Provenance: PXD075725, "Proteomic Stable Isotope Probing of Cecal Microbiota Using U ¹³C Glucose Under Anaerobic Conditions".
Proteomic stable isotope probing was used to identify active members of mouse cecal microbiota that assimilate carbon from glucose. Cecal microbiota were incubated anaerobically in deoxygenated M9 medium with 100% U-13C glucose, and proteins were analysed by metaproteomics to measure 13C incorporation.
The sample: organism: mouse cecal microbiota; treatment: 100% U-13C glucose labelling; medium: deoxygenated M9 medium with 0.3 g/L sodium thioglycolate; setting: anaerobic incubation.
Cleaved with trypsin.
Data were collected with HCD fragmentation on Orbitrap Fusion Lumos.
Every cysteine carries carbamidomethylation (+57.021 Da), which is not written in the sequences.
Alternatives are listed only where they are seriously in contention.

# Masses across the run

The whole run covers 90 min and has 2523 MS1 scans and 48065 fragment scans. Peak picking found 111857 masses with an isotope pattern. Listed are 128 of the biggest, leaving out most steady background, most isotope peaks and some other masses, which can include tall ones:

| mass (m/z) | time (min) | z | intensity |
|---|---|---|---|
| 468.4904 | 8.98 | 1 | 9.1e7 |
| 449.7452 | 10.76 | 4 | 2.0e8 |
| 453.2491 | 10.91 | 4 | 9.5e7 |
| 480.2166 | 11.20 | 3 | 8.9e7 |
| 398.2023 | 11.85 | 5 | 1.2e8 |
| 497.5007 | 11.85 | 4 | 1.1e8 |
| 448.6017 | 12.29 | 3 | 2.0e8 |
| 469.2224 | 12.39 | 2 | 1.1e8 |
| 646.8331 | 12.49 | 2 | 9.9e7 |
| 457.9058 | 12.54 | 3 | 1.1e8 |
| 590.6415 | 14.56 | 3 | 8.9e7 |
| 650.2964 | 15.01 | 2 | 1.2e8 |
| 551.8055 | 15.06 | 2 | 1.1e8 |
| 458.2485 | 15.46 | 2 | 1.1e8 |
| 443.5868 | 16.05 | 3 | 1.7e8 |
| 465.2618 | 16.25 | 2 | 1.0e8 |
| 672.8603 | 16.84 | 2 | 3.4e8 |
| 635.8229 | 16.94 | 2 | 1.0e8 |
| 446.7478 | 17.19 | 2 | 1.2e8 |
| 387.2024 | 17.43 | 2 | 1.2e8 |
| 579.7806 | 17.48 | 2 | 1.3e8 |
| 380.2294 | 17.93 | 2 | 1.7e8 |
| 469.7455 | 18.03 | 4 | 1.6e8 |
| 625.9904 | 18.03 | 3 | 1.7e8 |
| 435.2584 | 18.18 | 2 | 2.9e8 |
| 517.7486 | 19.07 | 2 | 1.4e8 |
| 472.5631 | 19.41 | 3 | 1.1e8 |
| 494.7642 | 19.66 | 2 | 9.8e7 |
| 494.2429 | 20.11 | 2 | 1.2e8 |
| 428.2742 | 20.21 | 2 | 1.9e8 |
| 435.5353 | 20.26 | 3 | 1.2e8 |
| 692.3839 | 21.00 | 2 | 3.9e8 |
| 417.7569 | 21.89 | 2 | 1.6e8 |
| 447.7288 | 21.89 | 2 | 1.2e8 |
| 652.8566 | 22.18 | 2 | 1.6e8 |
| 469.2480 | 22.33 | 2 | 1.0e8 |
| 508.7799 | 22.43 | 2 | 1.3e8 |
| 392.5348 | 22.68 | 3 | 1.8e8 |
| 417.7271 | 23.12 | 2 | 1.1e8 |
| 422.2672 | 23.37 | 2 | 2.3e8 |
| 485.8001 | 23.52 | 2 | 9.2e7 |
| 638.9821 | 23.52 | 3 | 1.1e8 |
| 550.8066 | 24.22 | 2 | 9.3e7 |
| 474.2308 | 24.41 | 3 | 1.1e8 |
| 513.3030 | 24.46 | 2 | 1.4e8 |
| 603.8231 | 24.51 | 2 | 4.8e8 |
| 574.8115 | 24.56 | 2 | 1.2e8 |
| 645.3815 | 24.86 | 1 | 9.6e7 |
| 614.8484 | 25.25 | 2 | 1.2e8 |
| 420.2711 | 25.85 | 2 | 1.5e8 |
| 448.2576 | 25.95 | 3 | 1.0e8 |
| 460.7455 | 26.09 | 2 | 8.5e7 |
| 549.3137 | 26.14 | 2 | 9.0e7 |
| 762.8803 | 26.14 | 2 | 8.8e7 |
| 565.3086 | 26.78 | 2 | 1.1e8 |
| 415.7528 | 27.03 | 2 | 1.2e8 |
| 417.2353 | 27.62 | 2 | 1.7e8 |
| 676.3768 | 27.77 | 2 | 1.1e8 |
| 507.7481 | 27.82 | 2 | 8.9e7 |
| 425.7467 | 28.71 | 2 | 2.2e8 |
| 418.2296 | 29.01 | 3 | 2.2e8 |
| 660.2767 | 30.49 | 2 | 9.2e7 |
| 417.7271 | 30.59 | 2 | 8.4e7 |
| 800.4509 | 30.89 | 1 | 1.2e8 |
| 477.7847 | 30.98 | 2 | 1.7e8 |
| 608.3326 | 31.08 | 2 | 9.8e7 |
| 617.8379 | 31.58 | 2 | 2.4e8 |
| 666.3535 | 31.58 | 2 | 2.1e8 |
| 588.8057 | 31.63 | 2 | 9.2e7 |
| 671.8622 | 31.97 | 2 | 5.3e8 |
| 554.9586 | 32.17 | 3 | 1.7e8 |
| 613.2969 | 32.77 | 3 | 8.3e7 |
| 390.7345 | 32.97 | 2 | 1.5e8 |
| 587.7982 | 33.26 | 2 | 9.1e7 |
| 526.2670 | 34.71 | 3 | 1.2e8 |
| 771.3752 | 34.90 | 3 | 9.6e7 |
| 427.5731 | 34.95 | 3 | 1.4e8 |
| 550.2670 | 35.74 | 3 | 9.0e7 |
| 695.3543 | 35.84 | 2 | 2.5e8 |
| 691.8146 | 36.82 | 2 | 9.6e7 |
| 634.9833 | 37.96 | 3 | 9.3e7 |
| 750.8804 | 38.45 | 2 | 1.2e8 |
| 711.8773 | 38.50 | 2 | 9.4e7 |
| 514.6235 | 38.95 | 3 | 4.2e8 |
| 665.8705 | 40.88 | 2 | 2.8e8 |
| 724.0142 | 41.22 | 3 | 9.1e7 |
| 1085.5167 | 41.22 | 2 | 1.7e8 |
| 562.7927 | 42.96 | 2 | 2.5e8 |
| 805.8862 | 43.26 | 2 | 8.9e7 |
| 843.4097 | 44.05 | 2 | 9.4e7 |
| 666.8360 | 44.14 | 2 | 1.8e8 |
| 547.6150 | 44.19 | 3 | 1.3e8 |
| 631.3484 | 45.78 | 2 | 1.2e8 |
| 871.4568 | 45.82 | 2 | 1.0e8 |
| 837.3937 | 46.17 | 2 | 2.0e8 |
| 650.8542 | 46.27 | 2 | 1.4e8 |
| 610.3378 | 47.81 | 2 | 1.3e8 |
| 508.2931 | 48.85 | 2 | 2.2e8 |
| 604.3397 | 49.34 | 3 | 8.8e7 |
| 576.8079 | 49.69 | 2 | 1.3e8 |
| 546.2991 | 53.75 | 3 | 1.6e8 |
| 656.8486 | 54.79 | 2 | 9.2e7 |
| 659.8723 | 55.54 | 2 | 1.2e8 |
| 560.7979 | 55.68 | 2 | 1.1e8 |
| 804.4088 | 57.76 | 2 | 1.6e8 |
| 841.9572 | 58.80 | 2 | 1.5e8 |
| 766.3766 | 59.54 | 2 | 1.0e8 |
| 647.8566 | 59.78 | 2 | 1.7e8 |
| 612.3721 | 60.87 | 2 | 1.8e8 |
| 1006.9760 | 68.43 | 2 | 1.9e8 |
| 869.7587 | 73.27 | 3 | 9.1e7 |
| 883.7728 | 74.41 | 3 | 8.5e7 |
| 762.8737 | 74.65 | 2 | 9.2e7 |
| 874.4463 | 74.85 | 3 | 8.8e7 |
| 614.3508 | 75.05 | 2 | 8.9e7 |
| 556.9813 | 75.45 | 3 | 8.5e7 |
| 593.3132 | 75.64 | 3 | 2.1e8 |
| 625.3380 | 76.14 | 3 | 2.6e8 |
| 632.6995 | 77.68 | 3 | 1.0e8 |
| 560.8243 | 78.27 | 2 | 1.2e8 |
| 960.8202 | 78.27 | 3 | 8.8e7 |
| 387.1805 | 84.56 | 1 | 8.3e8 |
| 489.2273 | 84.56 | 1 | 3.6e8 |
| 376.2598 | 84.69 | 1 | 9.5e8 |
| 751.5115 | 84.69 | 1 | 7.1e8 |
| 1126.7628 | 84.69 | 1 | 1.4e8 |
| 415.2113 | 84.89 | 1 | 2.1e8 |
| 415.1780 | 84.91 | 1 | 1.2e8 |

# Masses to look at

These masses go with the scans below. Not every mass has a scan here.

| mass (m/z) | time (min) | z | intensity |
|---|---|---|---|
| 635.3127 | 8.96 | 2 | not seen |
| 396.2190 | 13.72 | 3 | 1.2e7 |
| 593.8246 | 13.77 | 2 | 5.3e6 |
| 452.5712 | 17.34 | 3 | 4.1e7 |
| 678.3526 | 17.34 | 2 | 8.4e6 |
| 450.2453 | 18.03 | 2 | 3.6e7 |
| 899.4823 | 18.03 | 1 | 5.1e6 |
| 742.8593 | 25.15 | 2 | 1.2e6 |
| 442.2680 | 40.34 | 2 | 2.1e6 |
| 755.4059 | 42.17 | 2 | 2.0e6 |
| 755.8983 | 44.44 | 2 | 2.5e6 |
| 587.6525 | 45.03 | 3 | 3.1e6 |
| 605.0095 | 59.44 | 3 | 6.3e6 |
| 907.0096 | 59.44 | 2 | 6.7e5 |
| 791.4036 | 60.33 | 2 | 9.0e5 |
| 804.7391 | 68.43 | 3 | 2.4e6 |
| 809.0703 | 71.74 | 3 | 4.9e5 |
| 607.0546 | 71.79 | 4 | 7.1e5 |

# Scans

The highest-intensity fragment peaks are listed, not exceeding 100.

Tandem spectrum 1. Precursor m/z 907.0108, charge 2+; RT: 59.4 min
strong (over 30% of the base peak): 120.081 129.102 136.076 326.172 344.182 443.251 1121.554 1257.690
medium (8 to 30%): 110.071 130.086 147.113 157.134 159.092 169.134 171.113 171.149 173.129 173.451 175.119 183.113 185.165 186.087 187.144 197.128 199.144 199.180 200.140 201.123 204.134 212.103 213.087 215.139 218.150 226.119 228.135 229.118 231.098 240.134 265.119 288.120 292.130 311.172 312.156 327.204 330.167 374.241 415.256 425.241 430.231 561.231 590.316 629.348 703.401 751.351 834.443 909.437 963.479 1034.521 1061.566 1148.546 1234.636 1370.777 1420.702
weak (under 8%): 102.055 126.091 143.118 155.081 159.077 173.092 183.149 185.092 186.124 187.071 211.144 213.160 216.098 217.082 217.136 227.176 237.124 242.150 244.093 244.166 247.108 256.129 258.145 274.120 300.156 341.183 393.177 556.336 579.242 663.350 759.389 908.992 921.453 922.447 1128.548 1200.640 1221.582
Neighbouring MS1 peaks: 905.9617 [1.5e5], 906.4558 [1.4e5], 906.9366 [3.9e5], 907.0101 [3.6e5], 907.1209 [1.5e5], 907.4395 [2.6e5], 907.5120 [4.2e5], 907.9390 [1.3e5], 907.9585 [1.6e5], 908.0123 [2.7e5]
Fragment assignments: y1 +K 147.113 | y5 663.350 | y9 1061.566 | y11 +PV 1257.690 | y11^2 629.348 | y12 +I 1370.777 | b2 +IT 215.139 | b3 +E 344.182 | b4 +V 443.251 | b5 +I 556.336 | y1-18 129.102 | y1-17 130.086 | b2-18 197.128 | b3-18 326.172 | b4-18 425.241 | a2 187.144 | a4 415.256 | int DLA 300.156 | int PVD 312.156 | int TEV 330.167 | imm(E) 102.055
Candidate: ITEVIPVDLAVEQMKK, probability 0.90

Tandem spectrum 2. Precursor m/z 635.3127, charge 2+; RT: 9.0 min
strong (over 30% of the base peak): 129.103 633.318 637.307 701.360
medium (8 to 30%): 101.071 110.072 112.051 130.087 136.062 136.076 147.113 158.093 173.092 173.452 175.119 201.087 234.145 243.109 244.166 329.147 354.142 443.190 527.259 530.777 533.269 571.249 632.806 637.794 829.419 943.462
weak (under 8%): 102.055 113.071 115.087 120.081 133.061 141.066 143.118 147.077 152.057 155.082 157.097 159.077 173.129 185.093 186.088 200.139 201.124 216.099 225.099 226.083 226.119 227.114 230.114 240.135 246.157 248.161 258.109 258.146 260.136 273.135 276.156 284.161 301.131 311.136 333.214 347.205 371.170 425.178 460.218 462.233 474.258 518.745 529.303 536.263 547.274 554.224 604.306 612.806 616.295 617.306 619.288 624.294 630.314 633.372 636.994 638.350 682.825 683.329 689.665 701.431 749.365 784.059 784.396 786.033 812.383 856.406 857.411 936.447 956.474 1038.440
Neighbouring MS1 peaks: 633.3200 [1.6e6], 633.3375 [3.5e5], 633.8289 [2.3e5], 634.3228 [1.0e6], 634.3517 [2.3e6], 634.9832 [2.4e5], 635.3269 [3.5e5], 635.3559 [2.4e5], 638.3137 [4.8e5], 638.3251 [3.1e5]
Fragment assignments: nothing assigned
Candidate: unidentified

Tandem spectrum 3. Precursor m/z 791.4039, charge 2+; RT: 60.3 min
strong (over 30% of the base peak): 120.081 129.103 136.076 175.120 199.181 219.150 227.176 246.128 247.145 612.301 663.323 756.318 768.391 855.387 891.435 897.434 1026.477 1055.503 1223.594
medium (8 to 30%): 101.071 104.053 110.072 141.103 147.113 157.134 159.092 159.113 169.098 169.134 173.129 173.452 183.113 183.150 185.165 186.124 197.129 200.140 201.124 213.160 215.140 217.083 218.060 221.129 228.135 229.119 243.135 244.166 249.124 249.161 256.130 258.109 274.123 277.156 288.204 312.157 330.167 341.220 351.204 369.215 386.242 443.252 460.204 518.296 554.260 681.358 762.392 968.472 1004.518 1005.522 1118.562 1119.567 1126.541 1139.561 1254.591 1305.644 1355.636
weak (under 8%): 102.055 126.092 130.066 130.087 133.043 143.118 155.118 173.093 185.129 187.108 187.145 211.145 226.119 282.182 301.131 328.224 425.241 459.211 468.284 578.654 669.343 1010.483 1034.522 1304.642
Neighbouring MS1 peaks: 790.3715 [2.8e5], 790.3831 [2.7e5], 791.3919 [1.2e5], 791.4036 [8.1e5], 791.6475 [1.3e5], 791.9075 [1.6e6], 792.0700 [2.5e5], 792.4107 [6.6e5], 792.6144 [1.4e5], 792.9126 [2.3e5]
Fragment assignments: y1 +R 175.120 | y2 +L 288.204 | y4 +TE 518.296 | y5 +Y 681.358 | y6 +S 768.391 | y7 +E 897.434 | y8 +E 1026.477 | y9 +I 1139.561 | y10 +D 1254.591 | y11 +T 1355.636 | b2 +LL 227.176 | b3 +T 328.224 | b4 +D 443.252 | b4-18 425.241 | a2 199.181 | int LTD-18 312.157 | int LTD 330.167 | int TDIE 459.211 | imm(E) 102.055 | imm(Y) 136.076
Candidate: LLTDIEESYTELR, probability 0.99

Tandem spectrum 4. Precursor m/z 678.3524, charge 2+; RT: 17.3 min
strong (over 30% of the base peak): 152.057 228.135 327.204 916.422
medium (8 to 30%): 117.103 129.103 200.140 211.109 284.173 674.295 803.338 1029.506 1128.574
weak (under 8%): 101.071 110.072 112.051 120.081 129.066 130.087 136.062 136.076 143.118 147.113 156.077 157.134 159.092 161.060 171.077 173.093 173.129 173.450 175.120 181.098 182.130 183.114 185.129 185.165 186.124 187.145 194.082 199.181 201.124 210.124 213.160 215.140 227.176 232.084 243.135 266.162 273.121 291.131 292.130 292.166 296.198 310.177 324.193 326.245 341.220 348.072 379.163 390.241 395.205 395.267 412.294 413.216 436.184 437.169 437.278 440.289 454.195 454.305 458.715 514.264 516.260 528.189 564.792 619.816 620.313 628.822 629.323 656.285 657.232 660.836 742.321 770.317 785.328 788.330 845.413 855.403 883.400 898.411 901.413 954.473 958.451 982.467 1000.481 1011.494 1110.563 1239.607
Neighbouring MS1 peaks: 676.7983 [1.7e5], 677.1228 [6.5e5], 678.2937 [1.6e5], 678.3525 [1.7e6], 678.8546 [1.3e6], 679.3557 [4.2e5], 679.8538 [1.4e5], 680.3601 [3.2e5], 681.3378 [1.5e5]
Fragment assignments: y1 +K 147.113 | y2 +H 284.173 | y3 +E 413.216 | y4 +T 514.264 | y5 +C 674.295 | y6 +E 803.338 | y7 +L 916.422 | y7^2 458.715 | y8 +I 1029.506 | y9 +V 1128.574 | y9^2 564.792 | y10^2 +Q 628.822 | b2 +VQ 228.135 | b3 +V 327.204 | b4 +I 440.289 | y1-18 129.103 | y1-17 130.087 | y2-18 266.162 | y3-18 395.205 | y5-18 656.285 | y6-18 785.328 | y7-18 898.411 | y8-18 1011.494 | y9-18 1110.563 | y10-17 1239.607 | y10-18^2 619.816 | y10-17^2 620.313 | b2-18 210.124 | b2-17 211.109 | b3-17 310.177 | a2 200.140 | a4 412.294 | int VI-28 185.165 | int IL-28 199.181 | int VI 213.160 | int LE-28 215.140 | int IL 227.176 | int LE 243.135 | int VIL 326.245 | int QVI 341.220 | int QVIL 454.305 | int CTEH 528.189 | imm(Q) 101.071 | imm(H) 110.072 | y10^2 iso1 629.323
Candidate: VQVILECTEHK, probability 0.99

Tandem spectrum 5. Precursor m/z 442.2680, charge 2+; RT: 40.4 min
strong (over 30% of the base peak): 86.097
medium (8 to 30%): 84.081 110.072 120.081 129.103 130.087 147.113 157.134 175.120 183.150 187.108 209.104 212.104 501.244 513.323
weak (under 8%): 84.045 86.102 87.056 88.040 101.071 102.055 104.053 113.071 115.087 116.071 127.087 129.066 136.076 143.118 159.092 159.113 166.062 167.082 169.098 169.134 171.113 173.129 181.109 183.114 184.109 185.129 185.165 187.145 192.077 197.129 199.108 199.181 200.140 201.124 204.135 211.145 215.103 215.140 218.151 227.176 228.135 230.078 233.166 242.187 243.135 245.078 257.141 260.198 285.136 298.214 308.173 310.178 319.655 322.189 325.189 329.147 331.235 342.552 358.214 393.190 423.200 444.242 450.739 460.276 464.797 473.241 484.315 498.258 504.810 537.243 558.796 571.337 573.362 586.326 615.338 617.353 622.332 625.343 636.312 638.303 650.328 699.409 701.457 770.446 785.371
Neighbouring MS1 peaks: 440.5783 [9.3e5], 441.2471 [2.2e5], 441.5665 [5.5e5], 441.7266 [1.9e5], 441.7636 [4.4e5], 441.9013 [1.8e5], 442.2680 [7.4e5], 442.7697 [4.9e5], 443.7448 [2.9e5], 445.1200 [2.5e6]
Fragment assignments: y1 +K 147.113 | y2 +Y 310.178 | y3 +Y 473.241 | y4 +L 586.326 | y5 +L 699.409 | y6 +A 770.446 | b2 +IA 185.129 | b3 +L 298.214 | y1-18 129.103 | y1-17 130.087 | a2 157.134 | imm(K-17) 84.081 | imm(L/I) 86.097 | imm(Y) 136.076
Candidate: IALLYYK, probability 0.98

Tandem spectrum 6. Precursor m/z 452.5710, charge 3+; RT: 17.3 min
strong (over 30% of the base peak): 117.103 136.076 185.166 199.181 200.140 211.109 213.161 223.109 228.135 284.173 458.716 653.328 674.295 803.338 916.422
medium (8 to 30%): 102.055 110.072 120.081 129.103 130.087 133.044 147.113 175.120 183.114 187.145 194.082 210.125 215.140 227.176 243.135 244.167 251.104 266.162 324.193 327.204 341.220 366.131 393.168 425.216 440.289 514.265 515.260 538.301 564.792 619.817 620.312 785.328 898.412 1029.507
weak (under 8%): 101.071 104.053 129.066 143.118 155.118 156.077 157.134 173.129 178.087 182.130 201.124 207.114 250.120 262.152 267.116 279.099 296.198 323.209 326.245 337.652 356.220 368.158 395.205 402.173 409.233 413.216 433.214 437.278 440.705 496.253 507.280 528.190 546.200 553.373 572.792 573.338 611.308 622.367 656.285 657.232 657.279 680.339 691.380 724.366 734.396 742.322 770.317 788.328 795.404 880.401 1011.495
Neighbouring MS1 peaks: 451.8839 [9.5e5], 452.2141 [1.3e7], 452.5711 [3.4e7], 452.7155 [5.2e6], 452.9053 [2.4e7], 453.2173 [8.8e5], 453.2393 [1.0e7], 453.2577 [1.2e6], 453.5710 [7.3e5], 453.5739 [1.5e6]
The same neutral mass as scan 4, at another charge and at about the same time. Shared peaks include scan 4's y3, y4, y5, y6, y7, y7^2, y8 and y9^2.
Fragment assignments: y1 +K 147.113 | y2 +H 284.173 | y3 +E 413.216 | y3^2 207.114 | y4 +T 514.265 | y5 +C 674.295 | y5^2 337.652 | y6 +E 803.338 | y6^2 402.173 | y7 +L 916.422 | y7^2 458.716 | y8 +I 1029.507 | y8^2 515.260 | y9^2 +V 564.792 | b2 +VQ 228.135 | b3 +V 327.204 | b4 +I 440.289 | b5 +L 553.373 | y1-18 129.103 | y1-17 130.087 | y2-18 266.162 | y3-18 395.205 | y4-18 496.253 | y5-18 656.285 | y6-18 785.328 | y6-18^2 393.168 | y7-18 898.412 | y8-18 1011.495 | y10-18^2 619.817 | y10-17^2 620.312 | b2-18 210.125 | b2-17 211.109 | a2 200.140 | int VI-28 185.166 | int IL-28 199.181 | int VI 213.161 | int LE-28 215.140 | int IL 227.176 | int LE 243.135 | int VIL 326.245 | int QVI 341.220 | int ILE 356.220 | int TEH 368.158 | int CTEH 528.190 | imm(Q) 101.071 | imm(E) 102.055 | imm(H) 110.072 | imm(C(cam)) 133.044
Candidate: VQVILECTEHK, probability 0.99

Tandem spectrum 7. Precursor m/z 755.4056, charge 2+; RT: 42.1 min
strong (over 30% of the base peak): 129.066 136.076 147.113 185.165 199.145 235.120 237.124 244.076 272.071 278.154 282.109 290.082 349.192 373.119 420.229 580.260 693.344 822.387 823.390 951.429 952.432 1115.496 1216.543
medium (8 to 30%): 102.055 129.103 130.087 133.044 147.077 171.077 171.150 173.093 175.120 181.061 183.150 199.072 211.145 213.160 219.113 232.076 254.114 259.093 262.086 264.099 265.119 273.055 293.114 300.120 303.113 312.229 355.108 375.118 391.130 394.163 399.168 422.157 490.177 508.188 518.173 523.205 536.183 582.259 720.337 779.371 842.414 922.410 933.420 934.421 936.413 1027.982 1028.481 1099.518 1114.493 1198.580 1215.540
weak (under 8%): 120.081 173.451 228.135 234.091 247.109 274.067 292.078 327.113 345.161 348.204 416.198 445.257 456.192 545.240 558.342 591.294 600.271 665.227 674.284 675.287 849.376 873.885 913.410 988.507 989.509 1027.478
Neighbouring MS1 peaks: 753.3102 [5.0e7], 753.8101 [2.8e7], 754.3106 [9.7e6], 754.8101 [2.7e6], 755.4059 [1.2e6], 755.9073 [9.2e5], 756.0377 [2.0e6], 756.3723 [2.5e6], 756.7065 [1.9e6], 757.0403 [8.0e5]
Fragment assignments: y1 +R 175.120 | y7 842.414 | y9 +GE 1028.481 | y10 +A 1099.518 | y11 +V 1198.580 | b2 +VV 199.145 | b3 +L 312.229 | a2 171.150 | imm(E) 102.055 | imm(Y) 136.076
Candidate: VVLVAGENGVYAYR, probability 0.90

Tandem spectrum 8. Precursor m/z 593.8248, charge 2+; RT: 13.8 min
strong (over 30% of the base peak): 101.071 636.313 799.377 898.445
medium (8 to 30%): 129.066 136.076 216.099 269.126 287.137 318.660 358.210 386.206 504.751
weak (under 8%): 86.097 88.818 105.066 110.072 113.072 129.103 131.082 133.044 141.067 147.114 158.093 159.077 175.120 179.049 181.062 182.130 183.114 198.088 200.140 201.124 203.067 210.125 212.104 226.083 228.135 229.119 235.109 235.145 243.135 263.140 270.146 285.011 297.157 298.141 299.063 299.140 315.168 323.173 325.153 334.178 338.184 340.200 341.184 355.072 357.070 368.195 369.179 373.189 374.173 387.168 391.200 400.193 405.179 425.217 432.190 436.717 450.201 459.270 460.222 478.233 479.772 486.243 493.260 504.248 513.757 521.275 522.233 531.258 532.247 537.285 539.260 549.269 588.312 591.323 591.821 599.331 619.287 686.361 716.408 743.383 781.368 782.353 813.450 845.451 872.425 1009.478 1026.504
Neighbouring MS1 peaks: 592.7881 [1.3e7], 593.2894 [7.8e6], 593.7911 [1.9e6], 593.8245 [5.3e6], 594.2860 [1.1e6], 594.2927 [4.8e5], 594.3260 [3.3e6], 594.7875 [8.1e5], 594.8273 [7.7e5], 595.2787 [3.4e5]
Fragment assignments: y1 +R 175.120 | y4 +QGV 459.270 | y5 +E 588.312 | y6 +K 716.408 | y7 +E 845.451 | y8^2 +I 479.772 | y9^2 +D 537.285 | b2 +LD 229.119 | y1-17 158.093 | a2 201.124 | imm(L/I) 86.097 | imm(Q) 101.071
Candidate: LDIEKEQGVR, probability 0.90

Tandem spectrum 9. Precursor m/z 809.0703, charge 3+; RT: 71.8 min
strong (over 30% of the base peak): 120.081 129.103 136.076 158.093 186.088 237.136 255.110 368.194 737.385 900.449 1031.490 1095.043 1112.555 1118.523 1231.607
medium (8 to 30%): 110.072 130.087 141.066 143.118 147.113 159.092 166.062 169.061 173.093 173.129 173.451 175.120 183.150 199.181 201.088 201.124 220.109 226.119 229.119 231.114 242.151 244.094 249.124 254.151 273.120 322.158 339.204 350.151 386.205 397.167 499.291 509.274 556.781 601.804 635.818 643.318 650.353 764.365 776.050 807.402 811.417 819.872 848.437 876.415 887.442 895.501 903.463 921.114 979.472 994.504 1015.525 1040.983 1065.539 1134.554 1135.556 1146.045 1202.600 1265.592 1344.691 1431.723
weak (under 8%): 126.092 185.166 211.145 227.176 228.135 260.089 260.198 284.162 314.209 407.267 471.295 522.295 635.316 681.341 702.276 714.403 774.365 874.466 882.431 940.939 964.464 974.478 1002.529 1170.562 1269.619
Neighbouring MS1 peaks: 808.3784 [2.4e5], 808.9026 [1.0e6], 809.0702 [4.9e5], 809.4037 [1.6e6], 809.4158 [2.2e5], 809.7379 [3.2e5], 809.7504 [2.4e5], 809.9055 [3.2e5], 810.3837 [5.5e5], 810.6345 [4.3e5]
Fragment assignments: y1 +K 147.113 | y4 +YAQ 509.274 | y8 994.504 | y9 +A 1065.539 | y10 +H 1202.600 | y10^2 601.804 | y19^2 1095.043 | y20^3 +H 776.050 | b2 +VH 237.136 | b3 +C 397.167 | b13 1431.723 | y1-18 129.103 | y1-17 130.087 | imm(H) 110.072 | imm(Y) 136.076 | imm(W) 159.092
Candidate: VHCSLLAEEAIHAALWDYAQK, probability 0.90
Likely co-fragmented peptide: NASILSMYSGADFIK (2+), giving b2 186.088 | y2 260.198 | b3 273.120 | b4 386.205 | y3 407.267 | b5 499.291 | y4 522.295 | y6 650.353 | y7 737.385 | y8 900.449 | y9 1031.490 | y10 1118.523 | y11 1231.607 | y12 1344.691

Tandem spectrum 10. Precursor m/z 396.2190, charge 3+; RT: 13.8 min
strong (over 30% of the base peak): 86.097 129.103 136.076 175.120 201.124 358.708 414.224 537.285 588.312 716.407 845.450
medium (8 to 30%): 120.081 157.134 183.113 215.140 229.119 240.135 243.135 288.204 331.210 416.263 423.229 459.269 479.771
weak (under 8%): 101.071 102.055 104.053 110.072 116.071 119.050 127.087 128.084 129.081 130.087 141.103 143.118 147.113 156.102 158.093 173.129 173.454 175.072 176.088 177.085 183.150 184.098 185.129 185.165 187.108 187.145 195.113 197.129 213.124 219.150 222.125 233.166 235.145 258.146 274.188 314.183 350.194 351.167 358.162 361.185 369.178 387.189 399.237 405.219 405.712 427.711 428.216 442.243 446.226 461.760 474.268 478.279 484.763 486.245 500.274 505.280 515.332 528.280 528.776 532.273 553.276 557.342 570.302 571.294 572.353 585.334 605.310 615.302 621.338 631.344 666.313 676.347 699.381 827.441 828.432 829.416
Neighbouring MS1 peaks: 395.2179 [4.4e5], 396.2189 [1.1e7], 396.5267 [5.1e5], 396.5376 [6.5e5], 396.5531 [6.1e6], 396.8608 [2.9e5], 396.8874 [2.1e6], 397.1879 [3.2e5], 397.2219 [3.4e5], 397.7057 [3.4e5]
Same neutral mass as scan 8, in a different charge state and at about the same time. Recurring here: that scan's b2, y1, y4, y5, y6, y7, y8^2 and y9^2.
Fragment assignments: y1 +R 175.120 | y2 +V 274.188 | y3 +G 331.210 | y4 +Q 459.269 | y5 +E 588.312 | y6 +K 716.407 | y6^2 358.708 | y7 +E 845.450 | y7^2 423.229 | y8^2 +I 479.771 | y9^2 +D 537.285 | b2 +LD 229.119 | y1-17 158.093 | y3-17 314.183 | y4-17 442.243 | y5-18 570.302 | y6-17 699.381 | y6-17^2 350.194 | y7-18 827.441 | y7-17 828.432 | y7-18^2 414.224 | y9-18^2 528.280 | y9-17^2 528.776 | a2 201.124 | int IE-28 215.140 | int EK-18 240.135 | int IE 243.135 | int EK 258.146 | int DIE 358.162 | int EKE-18 369.178 | int EKE 387.189 | int IEKE 500.274 | imm(L/I) 86.097 | imm(Q) 101.071 | imm(E) 102.055
Candidate: LDIEKEQGVR, probability 0.99

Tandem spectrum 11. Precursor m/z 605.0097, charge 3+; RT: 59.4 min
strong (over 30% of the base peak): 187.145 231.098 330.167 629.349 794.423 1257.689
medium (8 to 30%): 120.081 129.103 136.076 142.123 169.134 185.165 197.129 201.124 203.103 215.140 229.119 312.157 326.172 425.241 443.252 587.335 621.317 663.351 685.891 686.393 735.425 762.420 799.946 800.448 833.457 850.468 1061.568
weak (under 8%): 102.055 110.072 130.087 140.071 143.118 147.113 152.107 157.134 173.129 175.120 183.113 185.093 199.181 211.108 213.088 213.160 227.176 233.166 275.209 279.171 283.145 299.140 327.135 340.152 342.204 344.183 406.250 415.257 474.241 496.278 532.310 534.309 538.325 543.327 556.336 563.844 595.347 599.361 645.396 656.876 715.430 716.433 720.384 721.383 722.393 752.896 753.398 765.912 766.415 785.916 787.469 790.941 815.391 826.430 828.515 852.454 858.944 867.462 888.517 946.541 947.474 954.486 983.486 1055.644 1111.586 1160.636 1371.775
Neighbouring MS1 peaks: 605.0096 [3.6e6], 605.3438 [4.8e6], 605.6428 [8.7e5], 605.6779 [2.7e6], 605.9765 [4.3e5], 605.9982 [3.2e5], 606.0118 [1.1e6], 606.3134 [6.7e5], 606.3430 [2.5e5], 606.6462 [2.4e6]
The same neutral mass as scan 1, at another charge and at about the same time. Shared peaks include scan 1's b3, b4, b5, y1, y5, y9, y11 and y11^2.
Fragment assignments: y1 +K 147.113 | y2 +K 275.209 | y3 +M 406.250 | y4 +Q 534.309 | y5 +E 663.351 | y6 +V 762.420 | y7 +A 833.457 | y8 +L 946.541 | y9 +D 1061.568 | y10 +V 1160.636 | y11 +P 1257.689 | y11^2 629.349 | y12^2 +I 685.891 | y13^2 +V 735.425 | y14^2 +E 799.946 | y15^2 +T 850.468 | b2 +IT 215.140 | b3 +E 344.183 | b4 +V 443.252 | b5 +I 556.336 | y1-18 129.103 | y1-17 130.087 | y14-18^2 790.941 | b2-18 197.129 | b3-18 326.172 | b4-18 425.241 | b5-18 538.325 | a2 187.145 | a4 415.257 | int VI-28 185.165 | int EV-28 201.124 | int TE-28 203.103 | int EV-18 211.108 | int TE-18 213.088 | int VI 213.160 | int EV 229.119 | int TE 231.098 | int PVD 312.157 | int TEV 330.167 | int EVI 342.204 | int PVDLA 496.278 | int PVDLAV 595.347 | imm(E) 102.055 | y12^2 iso1 686.393 | y14^2 iso1 800.448
Candidate: ITEVIPVDLAVEQMKK, probability 0.99

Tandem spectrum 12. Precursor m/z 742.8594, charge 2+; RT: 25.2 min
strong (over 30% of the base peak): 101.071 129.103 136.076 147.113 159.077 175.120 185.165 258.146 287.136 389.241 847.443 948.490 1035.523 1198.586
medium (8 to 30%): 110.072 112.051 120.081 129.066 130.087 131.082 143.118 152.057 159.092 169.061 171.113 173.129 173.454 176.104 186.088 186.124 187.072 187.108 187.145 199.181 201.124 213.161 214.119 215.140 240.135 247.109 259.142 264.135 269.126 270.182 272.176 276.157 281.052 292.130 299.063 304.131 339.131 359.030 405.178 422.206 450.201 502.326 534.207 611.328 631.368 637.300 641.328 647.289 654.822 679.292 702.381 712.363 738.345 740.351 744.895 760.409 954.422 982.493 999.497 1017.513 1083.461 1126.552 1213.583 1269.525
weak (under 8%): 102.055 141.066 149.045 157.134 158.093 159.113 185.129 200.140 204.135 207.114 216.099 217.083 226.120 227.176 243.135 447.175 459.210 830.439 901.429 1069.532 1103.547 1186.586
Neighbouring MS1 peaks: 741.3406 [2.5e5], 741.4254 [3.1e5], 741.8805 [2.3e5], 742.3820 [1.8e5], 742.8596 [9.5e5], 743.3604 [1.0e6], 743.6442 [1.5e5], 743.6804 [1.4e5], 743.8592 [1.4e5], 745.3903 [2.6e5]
Fragment assignments: y1 +K 147.113 | y2 +E 276.157 | y3 +L 389.241 | y4 +I 502.326 | y5 +E 631.368 | y6 +E 760.409 | y7 +S 847.443 | y8 +T 948.490 | y9 +S 1035.523 | y10 +Y 1198.586 | b2 +TG 159.077 | b3 +Q 287.136 | b4 +Y 450.201 | y1-18 129.103 | y1-17 130.087 | y2-18 258.146 | y9-18 1017.513 | y11-18^2 654.822 | b2-18 141.066 | b3-18 269.126 | a2 131.082 | a3 259.142 | a4 422.206 | int GQ-28 158.093 | int GQ 186.088 | int IL-28 199.181 | int EI-28 215.140 | int SE 217.083 | int IL 227.176 | int EI 243.135 | int QY-28 264.135 | int QY 292.130 | int TSEE 447.175 | int SEEI 459.210 | imm(Q) 101.071 | imm(E) 102.055 | imm(Y) 136.076
Candidate: TGQYSTSEEILEK, probability 0.99
Likely co-fragmented peptide: VAVSGSGNVATYTTR (2+), giving b2 171.113 | y1 175.120 | b3 270.182 | y5 641.328 | y6 712.363 | y9 982.493 | y10 1069.532 | y11 1126.552 | y12 1213.583

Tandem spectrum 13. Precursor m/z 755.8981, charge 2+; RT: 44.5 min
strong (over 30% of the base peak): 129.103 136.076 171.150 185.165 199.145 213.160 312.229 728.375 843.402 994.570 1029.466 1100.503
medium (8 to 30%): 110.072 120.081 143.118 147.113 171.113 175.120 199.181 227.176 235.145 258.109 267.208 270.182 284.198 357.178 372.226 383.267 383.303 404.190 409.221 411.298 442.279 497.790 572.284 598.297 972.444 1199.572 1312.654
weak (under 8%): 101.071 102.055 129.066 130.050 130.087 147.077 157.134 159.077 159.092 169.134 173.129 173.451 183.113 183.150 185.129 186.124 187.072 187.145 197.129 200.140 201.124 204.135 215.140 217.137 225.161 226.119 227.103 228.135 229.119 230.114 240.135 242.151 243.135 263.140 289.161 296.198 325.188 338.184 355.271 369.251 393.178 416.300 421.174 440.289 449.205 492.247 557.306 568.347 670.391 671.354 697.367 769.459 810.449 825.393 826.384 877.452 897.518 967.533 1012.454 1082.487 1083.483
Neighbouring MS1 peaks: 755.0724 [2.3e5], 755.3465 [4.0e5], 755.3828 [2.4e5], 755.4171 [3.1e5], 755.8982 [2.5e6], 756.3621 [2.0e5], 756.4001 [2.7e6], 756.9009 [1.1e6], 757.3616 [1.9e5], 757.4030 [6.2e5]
Relative to scan 7, the neutral mass is about 0.98 Da heavier. The peaks in common include that scan's b2, b3 and y1. Moved by the same mass: that scan's y7 to 843.402, y9 to 1029.466, y10 to 1100.503, y11 to 1199.572.
Fragment assignments: y1 +R 175.120 | y2 +Y 338.184 | y3 +A 409.221 | y4 +Y 572.284 | y5 +V 671.354 | y6 +G 728.375 | y7 +N[+0.9840] 843.402 | y8 +E 972.444 | y9 +G 1029.466 | y10 +A 1100.503 | y11 +V 1199.572 | y12 +L 1312.654 | b2 +VV 199.145 | b3 +L 312.229 | b4 +V 411.298 | y10-18 1082.487 | y10-17 1083.483 | y13-18^2 697.367 | a2 171.150 | a4 383.303 | int AG-28 101.071 | int AG 129.066 | int VA-28 143.118 | int GE-28 159.077 | int VA 171.113 | int VL-28 185.165 | int GE 187.072 | int VL 213.160 | int VAG 228.135 | int VY-28 235.145 | int AGE 258.109 | int VY 263.140 | int LVA 284.198 | int VAGE 357.178 | int VLVA 383.267 | imm(E) 102.055 | imm(Y) 136.076
Candidate: VVLVAGEN[+0.9840]GVYAYR, probability 0.99

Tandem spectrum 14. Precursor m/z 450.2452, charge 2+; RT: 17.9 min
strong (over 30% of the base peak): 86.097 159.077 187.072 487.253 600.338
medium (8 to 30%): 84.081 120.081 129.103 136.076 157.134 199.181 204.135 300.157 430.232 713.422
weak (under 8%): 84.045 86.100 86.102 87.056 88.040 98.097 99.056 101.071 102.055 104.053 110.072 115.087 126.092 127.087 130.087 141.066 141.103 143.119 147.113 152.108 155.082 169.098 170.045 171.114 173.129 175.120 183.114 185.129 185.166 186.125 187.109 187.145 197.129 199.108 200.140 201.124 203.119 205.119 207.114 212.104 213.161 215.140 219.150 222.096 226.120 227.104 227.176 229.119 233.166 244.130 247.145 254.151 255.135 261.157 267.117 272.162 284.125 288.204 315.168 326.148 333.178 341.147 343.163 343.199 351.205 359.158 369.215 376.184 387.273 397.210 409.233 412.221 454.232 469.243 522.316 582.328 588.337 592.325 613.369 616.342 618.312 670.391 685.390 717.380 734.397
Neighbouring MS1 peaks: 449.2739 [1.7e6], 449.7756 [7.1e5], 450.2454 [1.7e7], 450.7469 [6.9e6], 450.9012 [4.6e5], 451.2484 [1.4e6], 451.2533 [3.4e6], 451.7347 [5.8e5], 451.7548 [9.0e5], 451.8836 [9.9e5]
Fragment assignments: y1 +K 147.113 | y2 +G 204.135 | y3 +E 333.178 | y4 +P 430.232 | y5 +G 487.253 | y5^2 244.130 | y6 +L 600.338 | y7 +L 713.422 | b2 +DA 187.072 | b3 +L 300.157 | y1-18 129.103 | y1-17 130.087 | y2-18 186.125 | y2-17 187.109 | y3-18 315.168 | y4-18 412.221 | y5-18 469.243 | y6-18 582.328 | a1 88.040 | a2 159.077 | a3 272.162 | int GP-28 127.087 | int LG-28 143.119 | int GP 155.082 | int AL-28 157.134 | int LG 171.114 | int AL 185.129 | int PE-28 199.108 | int LL-28 199.181 | int PE 227.104 | int LL 227.176 | int GPE 284.125 | int GPEG 341.147 | int LGPE 397.210 | imm(E-18) 84.045 | imm(K-17) 84.081 | imm(L/I) 86.097 | imm(E) 102.055
Candidate: DALLGPEGK, probability 0.99

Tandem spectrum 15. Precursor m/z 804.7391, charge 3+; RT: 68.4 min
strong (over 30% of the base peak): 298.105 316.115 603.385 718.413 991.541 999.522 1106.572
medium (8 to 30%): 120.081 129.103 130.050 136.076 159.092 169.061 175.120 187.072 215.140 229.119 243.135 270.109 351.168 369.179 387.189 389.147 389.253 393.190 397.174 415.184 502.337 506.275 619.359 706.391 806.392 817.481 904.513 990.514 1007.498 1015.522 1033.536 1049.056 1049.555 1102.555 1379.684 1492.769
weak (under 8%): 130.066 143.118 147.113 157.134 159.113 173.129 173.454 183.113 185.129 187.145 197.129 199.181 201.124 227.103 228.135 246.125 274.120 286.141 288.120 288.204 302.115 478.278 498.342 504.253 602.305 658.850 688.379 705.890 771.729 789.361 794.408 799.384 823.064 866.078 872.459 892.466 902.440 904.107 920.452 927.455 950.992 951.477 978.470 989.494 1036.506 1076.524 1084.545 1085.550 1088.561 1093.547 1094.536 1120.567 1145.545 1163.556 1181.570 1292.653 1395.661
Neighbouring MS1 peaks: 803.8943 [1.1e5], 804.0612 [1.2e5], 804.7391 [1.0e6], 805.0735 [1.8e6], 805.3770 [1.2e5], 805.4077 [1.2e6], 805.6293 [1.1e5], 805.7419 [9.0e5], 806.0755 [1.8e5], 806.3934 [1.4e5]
Fragment assignments: y1 +R 175.120 | y2 +L 288.204 | y3 +T 389.253 | y4 +I 502.337 | y5 +T 603.385 | y6 +D 718.413 | y7 +V 817.481 | y8 +S 904.513 | y9 +S 991.541 | y10 +D 1106.572 | y11 +W 1292.653 | y12 +S 1379.684 | y13 +I 1492.769 | y17^2 950.992 | y18^2 +P 999.522 | y19^2 +V 1049.056 | b2 +EG 187.072 | b3 +E 316.115 | b4 +V 415.184 | b9 920.452 | b10 +I 1033.536 | b11 +S 1120.567 | y10-18 1088.561 | y18-18^2 990.514 | b2-18 169.061 | b3-18 298.105 | b4-18 397.174 | b8-18 789.361 | b9-18 902.440 | b10-18 1015.522 | b11-18 1102.555 | a3 288.120 | a4 387.189 | int IS-28 173.129 | int IS-18 183.113 | int TI-28 187.145 | int VP 197.129 | int IS 201.124 | int TI 215.140 | int EV 229.119 | int SW-28 246.125 | int SW 274.120 | int GEV 286.141 | int WD 302.115 | int SWD 389.147 | int PGTH 393.190 | int PGTHI 506.275 | int PGTHII 619.359 | imm(W) 159.092 | y19^2 iso1 1049.555
Candidate: EGEVPGTHIISWDSSVDTITLR, probability 0.99

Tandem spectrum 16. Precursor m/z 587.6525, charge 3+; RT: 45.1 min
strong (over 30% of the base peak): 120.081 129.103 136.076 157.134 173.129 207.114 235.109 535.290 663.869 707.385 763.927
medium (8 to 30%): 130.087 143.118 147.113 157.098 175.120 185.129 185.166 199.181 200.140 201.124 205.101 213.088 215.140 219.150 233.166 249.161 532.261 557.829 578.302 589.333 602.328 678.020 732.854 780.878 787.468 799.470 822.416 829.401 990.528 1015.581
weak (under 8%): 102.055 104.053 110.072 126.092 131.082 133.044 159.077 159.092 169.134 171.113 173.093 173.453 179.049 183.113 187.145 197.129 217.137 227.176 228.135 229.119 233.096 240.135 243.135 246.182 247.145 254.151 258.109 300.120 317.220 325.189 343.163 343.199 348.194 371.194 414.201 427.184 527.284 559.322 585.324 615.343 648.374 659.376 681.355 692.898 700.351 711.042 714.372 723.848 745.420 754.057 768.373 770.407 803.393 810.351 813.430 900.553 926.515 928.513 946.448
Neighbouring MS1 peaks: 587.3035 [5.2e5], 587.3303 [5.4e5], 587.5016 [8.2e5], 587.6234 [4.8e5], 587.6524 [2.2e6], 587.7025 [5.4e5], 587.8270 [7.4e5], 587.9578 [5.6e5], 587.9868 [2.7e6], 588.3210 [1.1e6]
Fragment assignments: y1 +K 147.113 | y2 +V 246.182 | y3 +A 317.220 | y6 +DNI 659.376 | y7 +K 787.468 | y8 +I 900.553 | y9 +D 1015.581 | y10^2 +V 557.829 | y11^2 +D 615.343 | y12^2 +P 663.869 | y13^2 +S 707.385 | y14^2 +I 763.927 | b2 +AY 235.109 | b3 +I 348.194 | y1-18 129.103 | y1-17 130.087 | a2 207.114 | int SPD 300.120 | int DNI 343.163 | int DNIA 414.201 | int PDVD 427.184 | imm(Y) 136.076
Candidate: AYISPDVDIKDNIAVK, probability 0.99

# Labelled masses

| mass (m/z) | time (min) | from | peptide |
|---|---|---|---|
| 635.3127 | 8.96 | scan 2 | no label |
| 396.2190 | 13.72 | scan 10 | LDIEKEQGVR |
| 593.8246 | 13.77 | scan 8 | LDIEKEQGVR |
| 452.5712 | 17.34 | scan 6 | VQVILECTEHK |
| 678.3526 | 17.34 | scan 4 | VQVILECTEHK |
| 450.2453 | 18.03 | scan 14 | DALLGPEGK |
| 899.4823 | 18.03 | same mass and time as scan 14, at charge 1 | DALLGPEGK |
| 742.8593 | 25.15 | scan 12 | TGQYSTSEEILEK |
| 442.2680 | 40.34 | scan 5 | IALLYYK |
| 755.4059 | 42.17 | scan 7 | VVLVAGENGVYAYR |
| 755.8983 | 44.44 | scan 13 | VVLVAGEN[+0.9840]GVYAYR |
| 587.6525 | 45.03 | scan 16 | AYISPDVDIKDNIAVK |
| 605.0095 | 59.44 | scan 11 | ITEVIPVDLAVEQMKK |
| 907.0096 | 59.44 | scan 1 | ITEVIPVDLAVEQMKK |
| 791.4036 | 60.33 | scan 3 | LLTDIEESYTELR |
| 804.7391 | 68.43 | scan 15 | EGEVPGTHIISWDSSVDTITLR |
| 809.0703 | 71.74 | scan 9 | VHCSLLAEEAIHAALWDYAQK |
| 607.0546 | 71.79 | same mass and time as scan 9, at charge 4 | VHCSLLAEEAIHAALWDYAQK |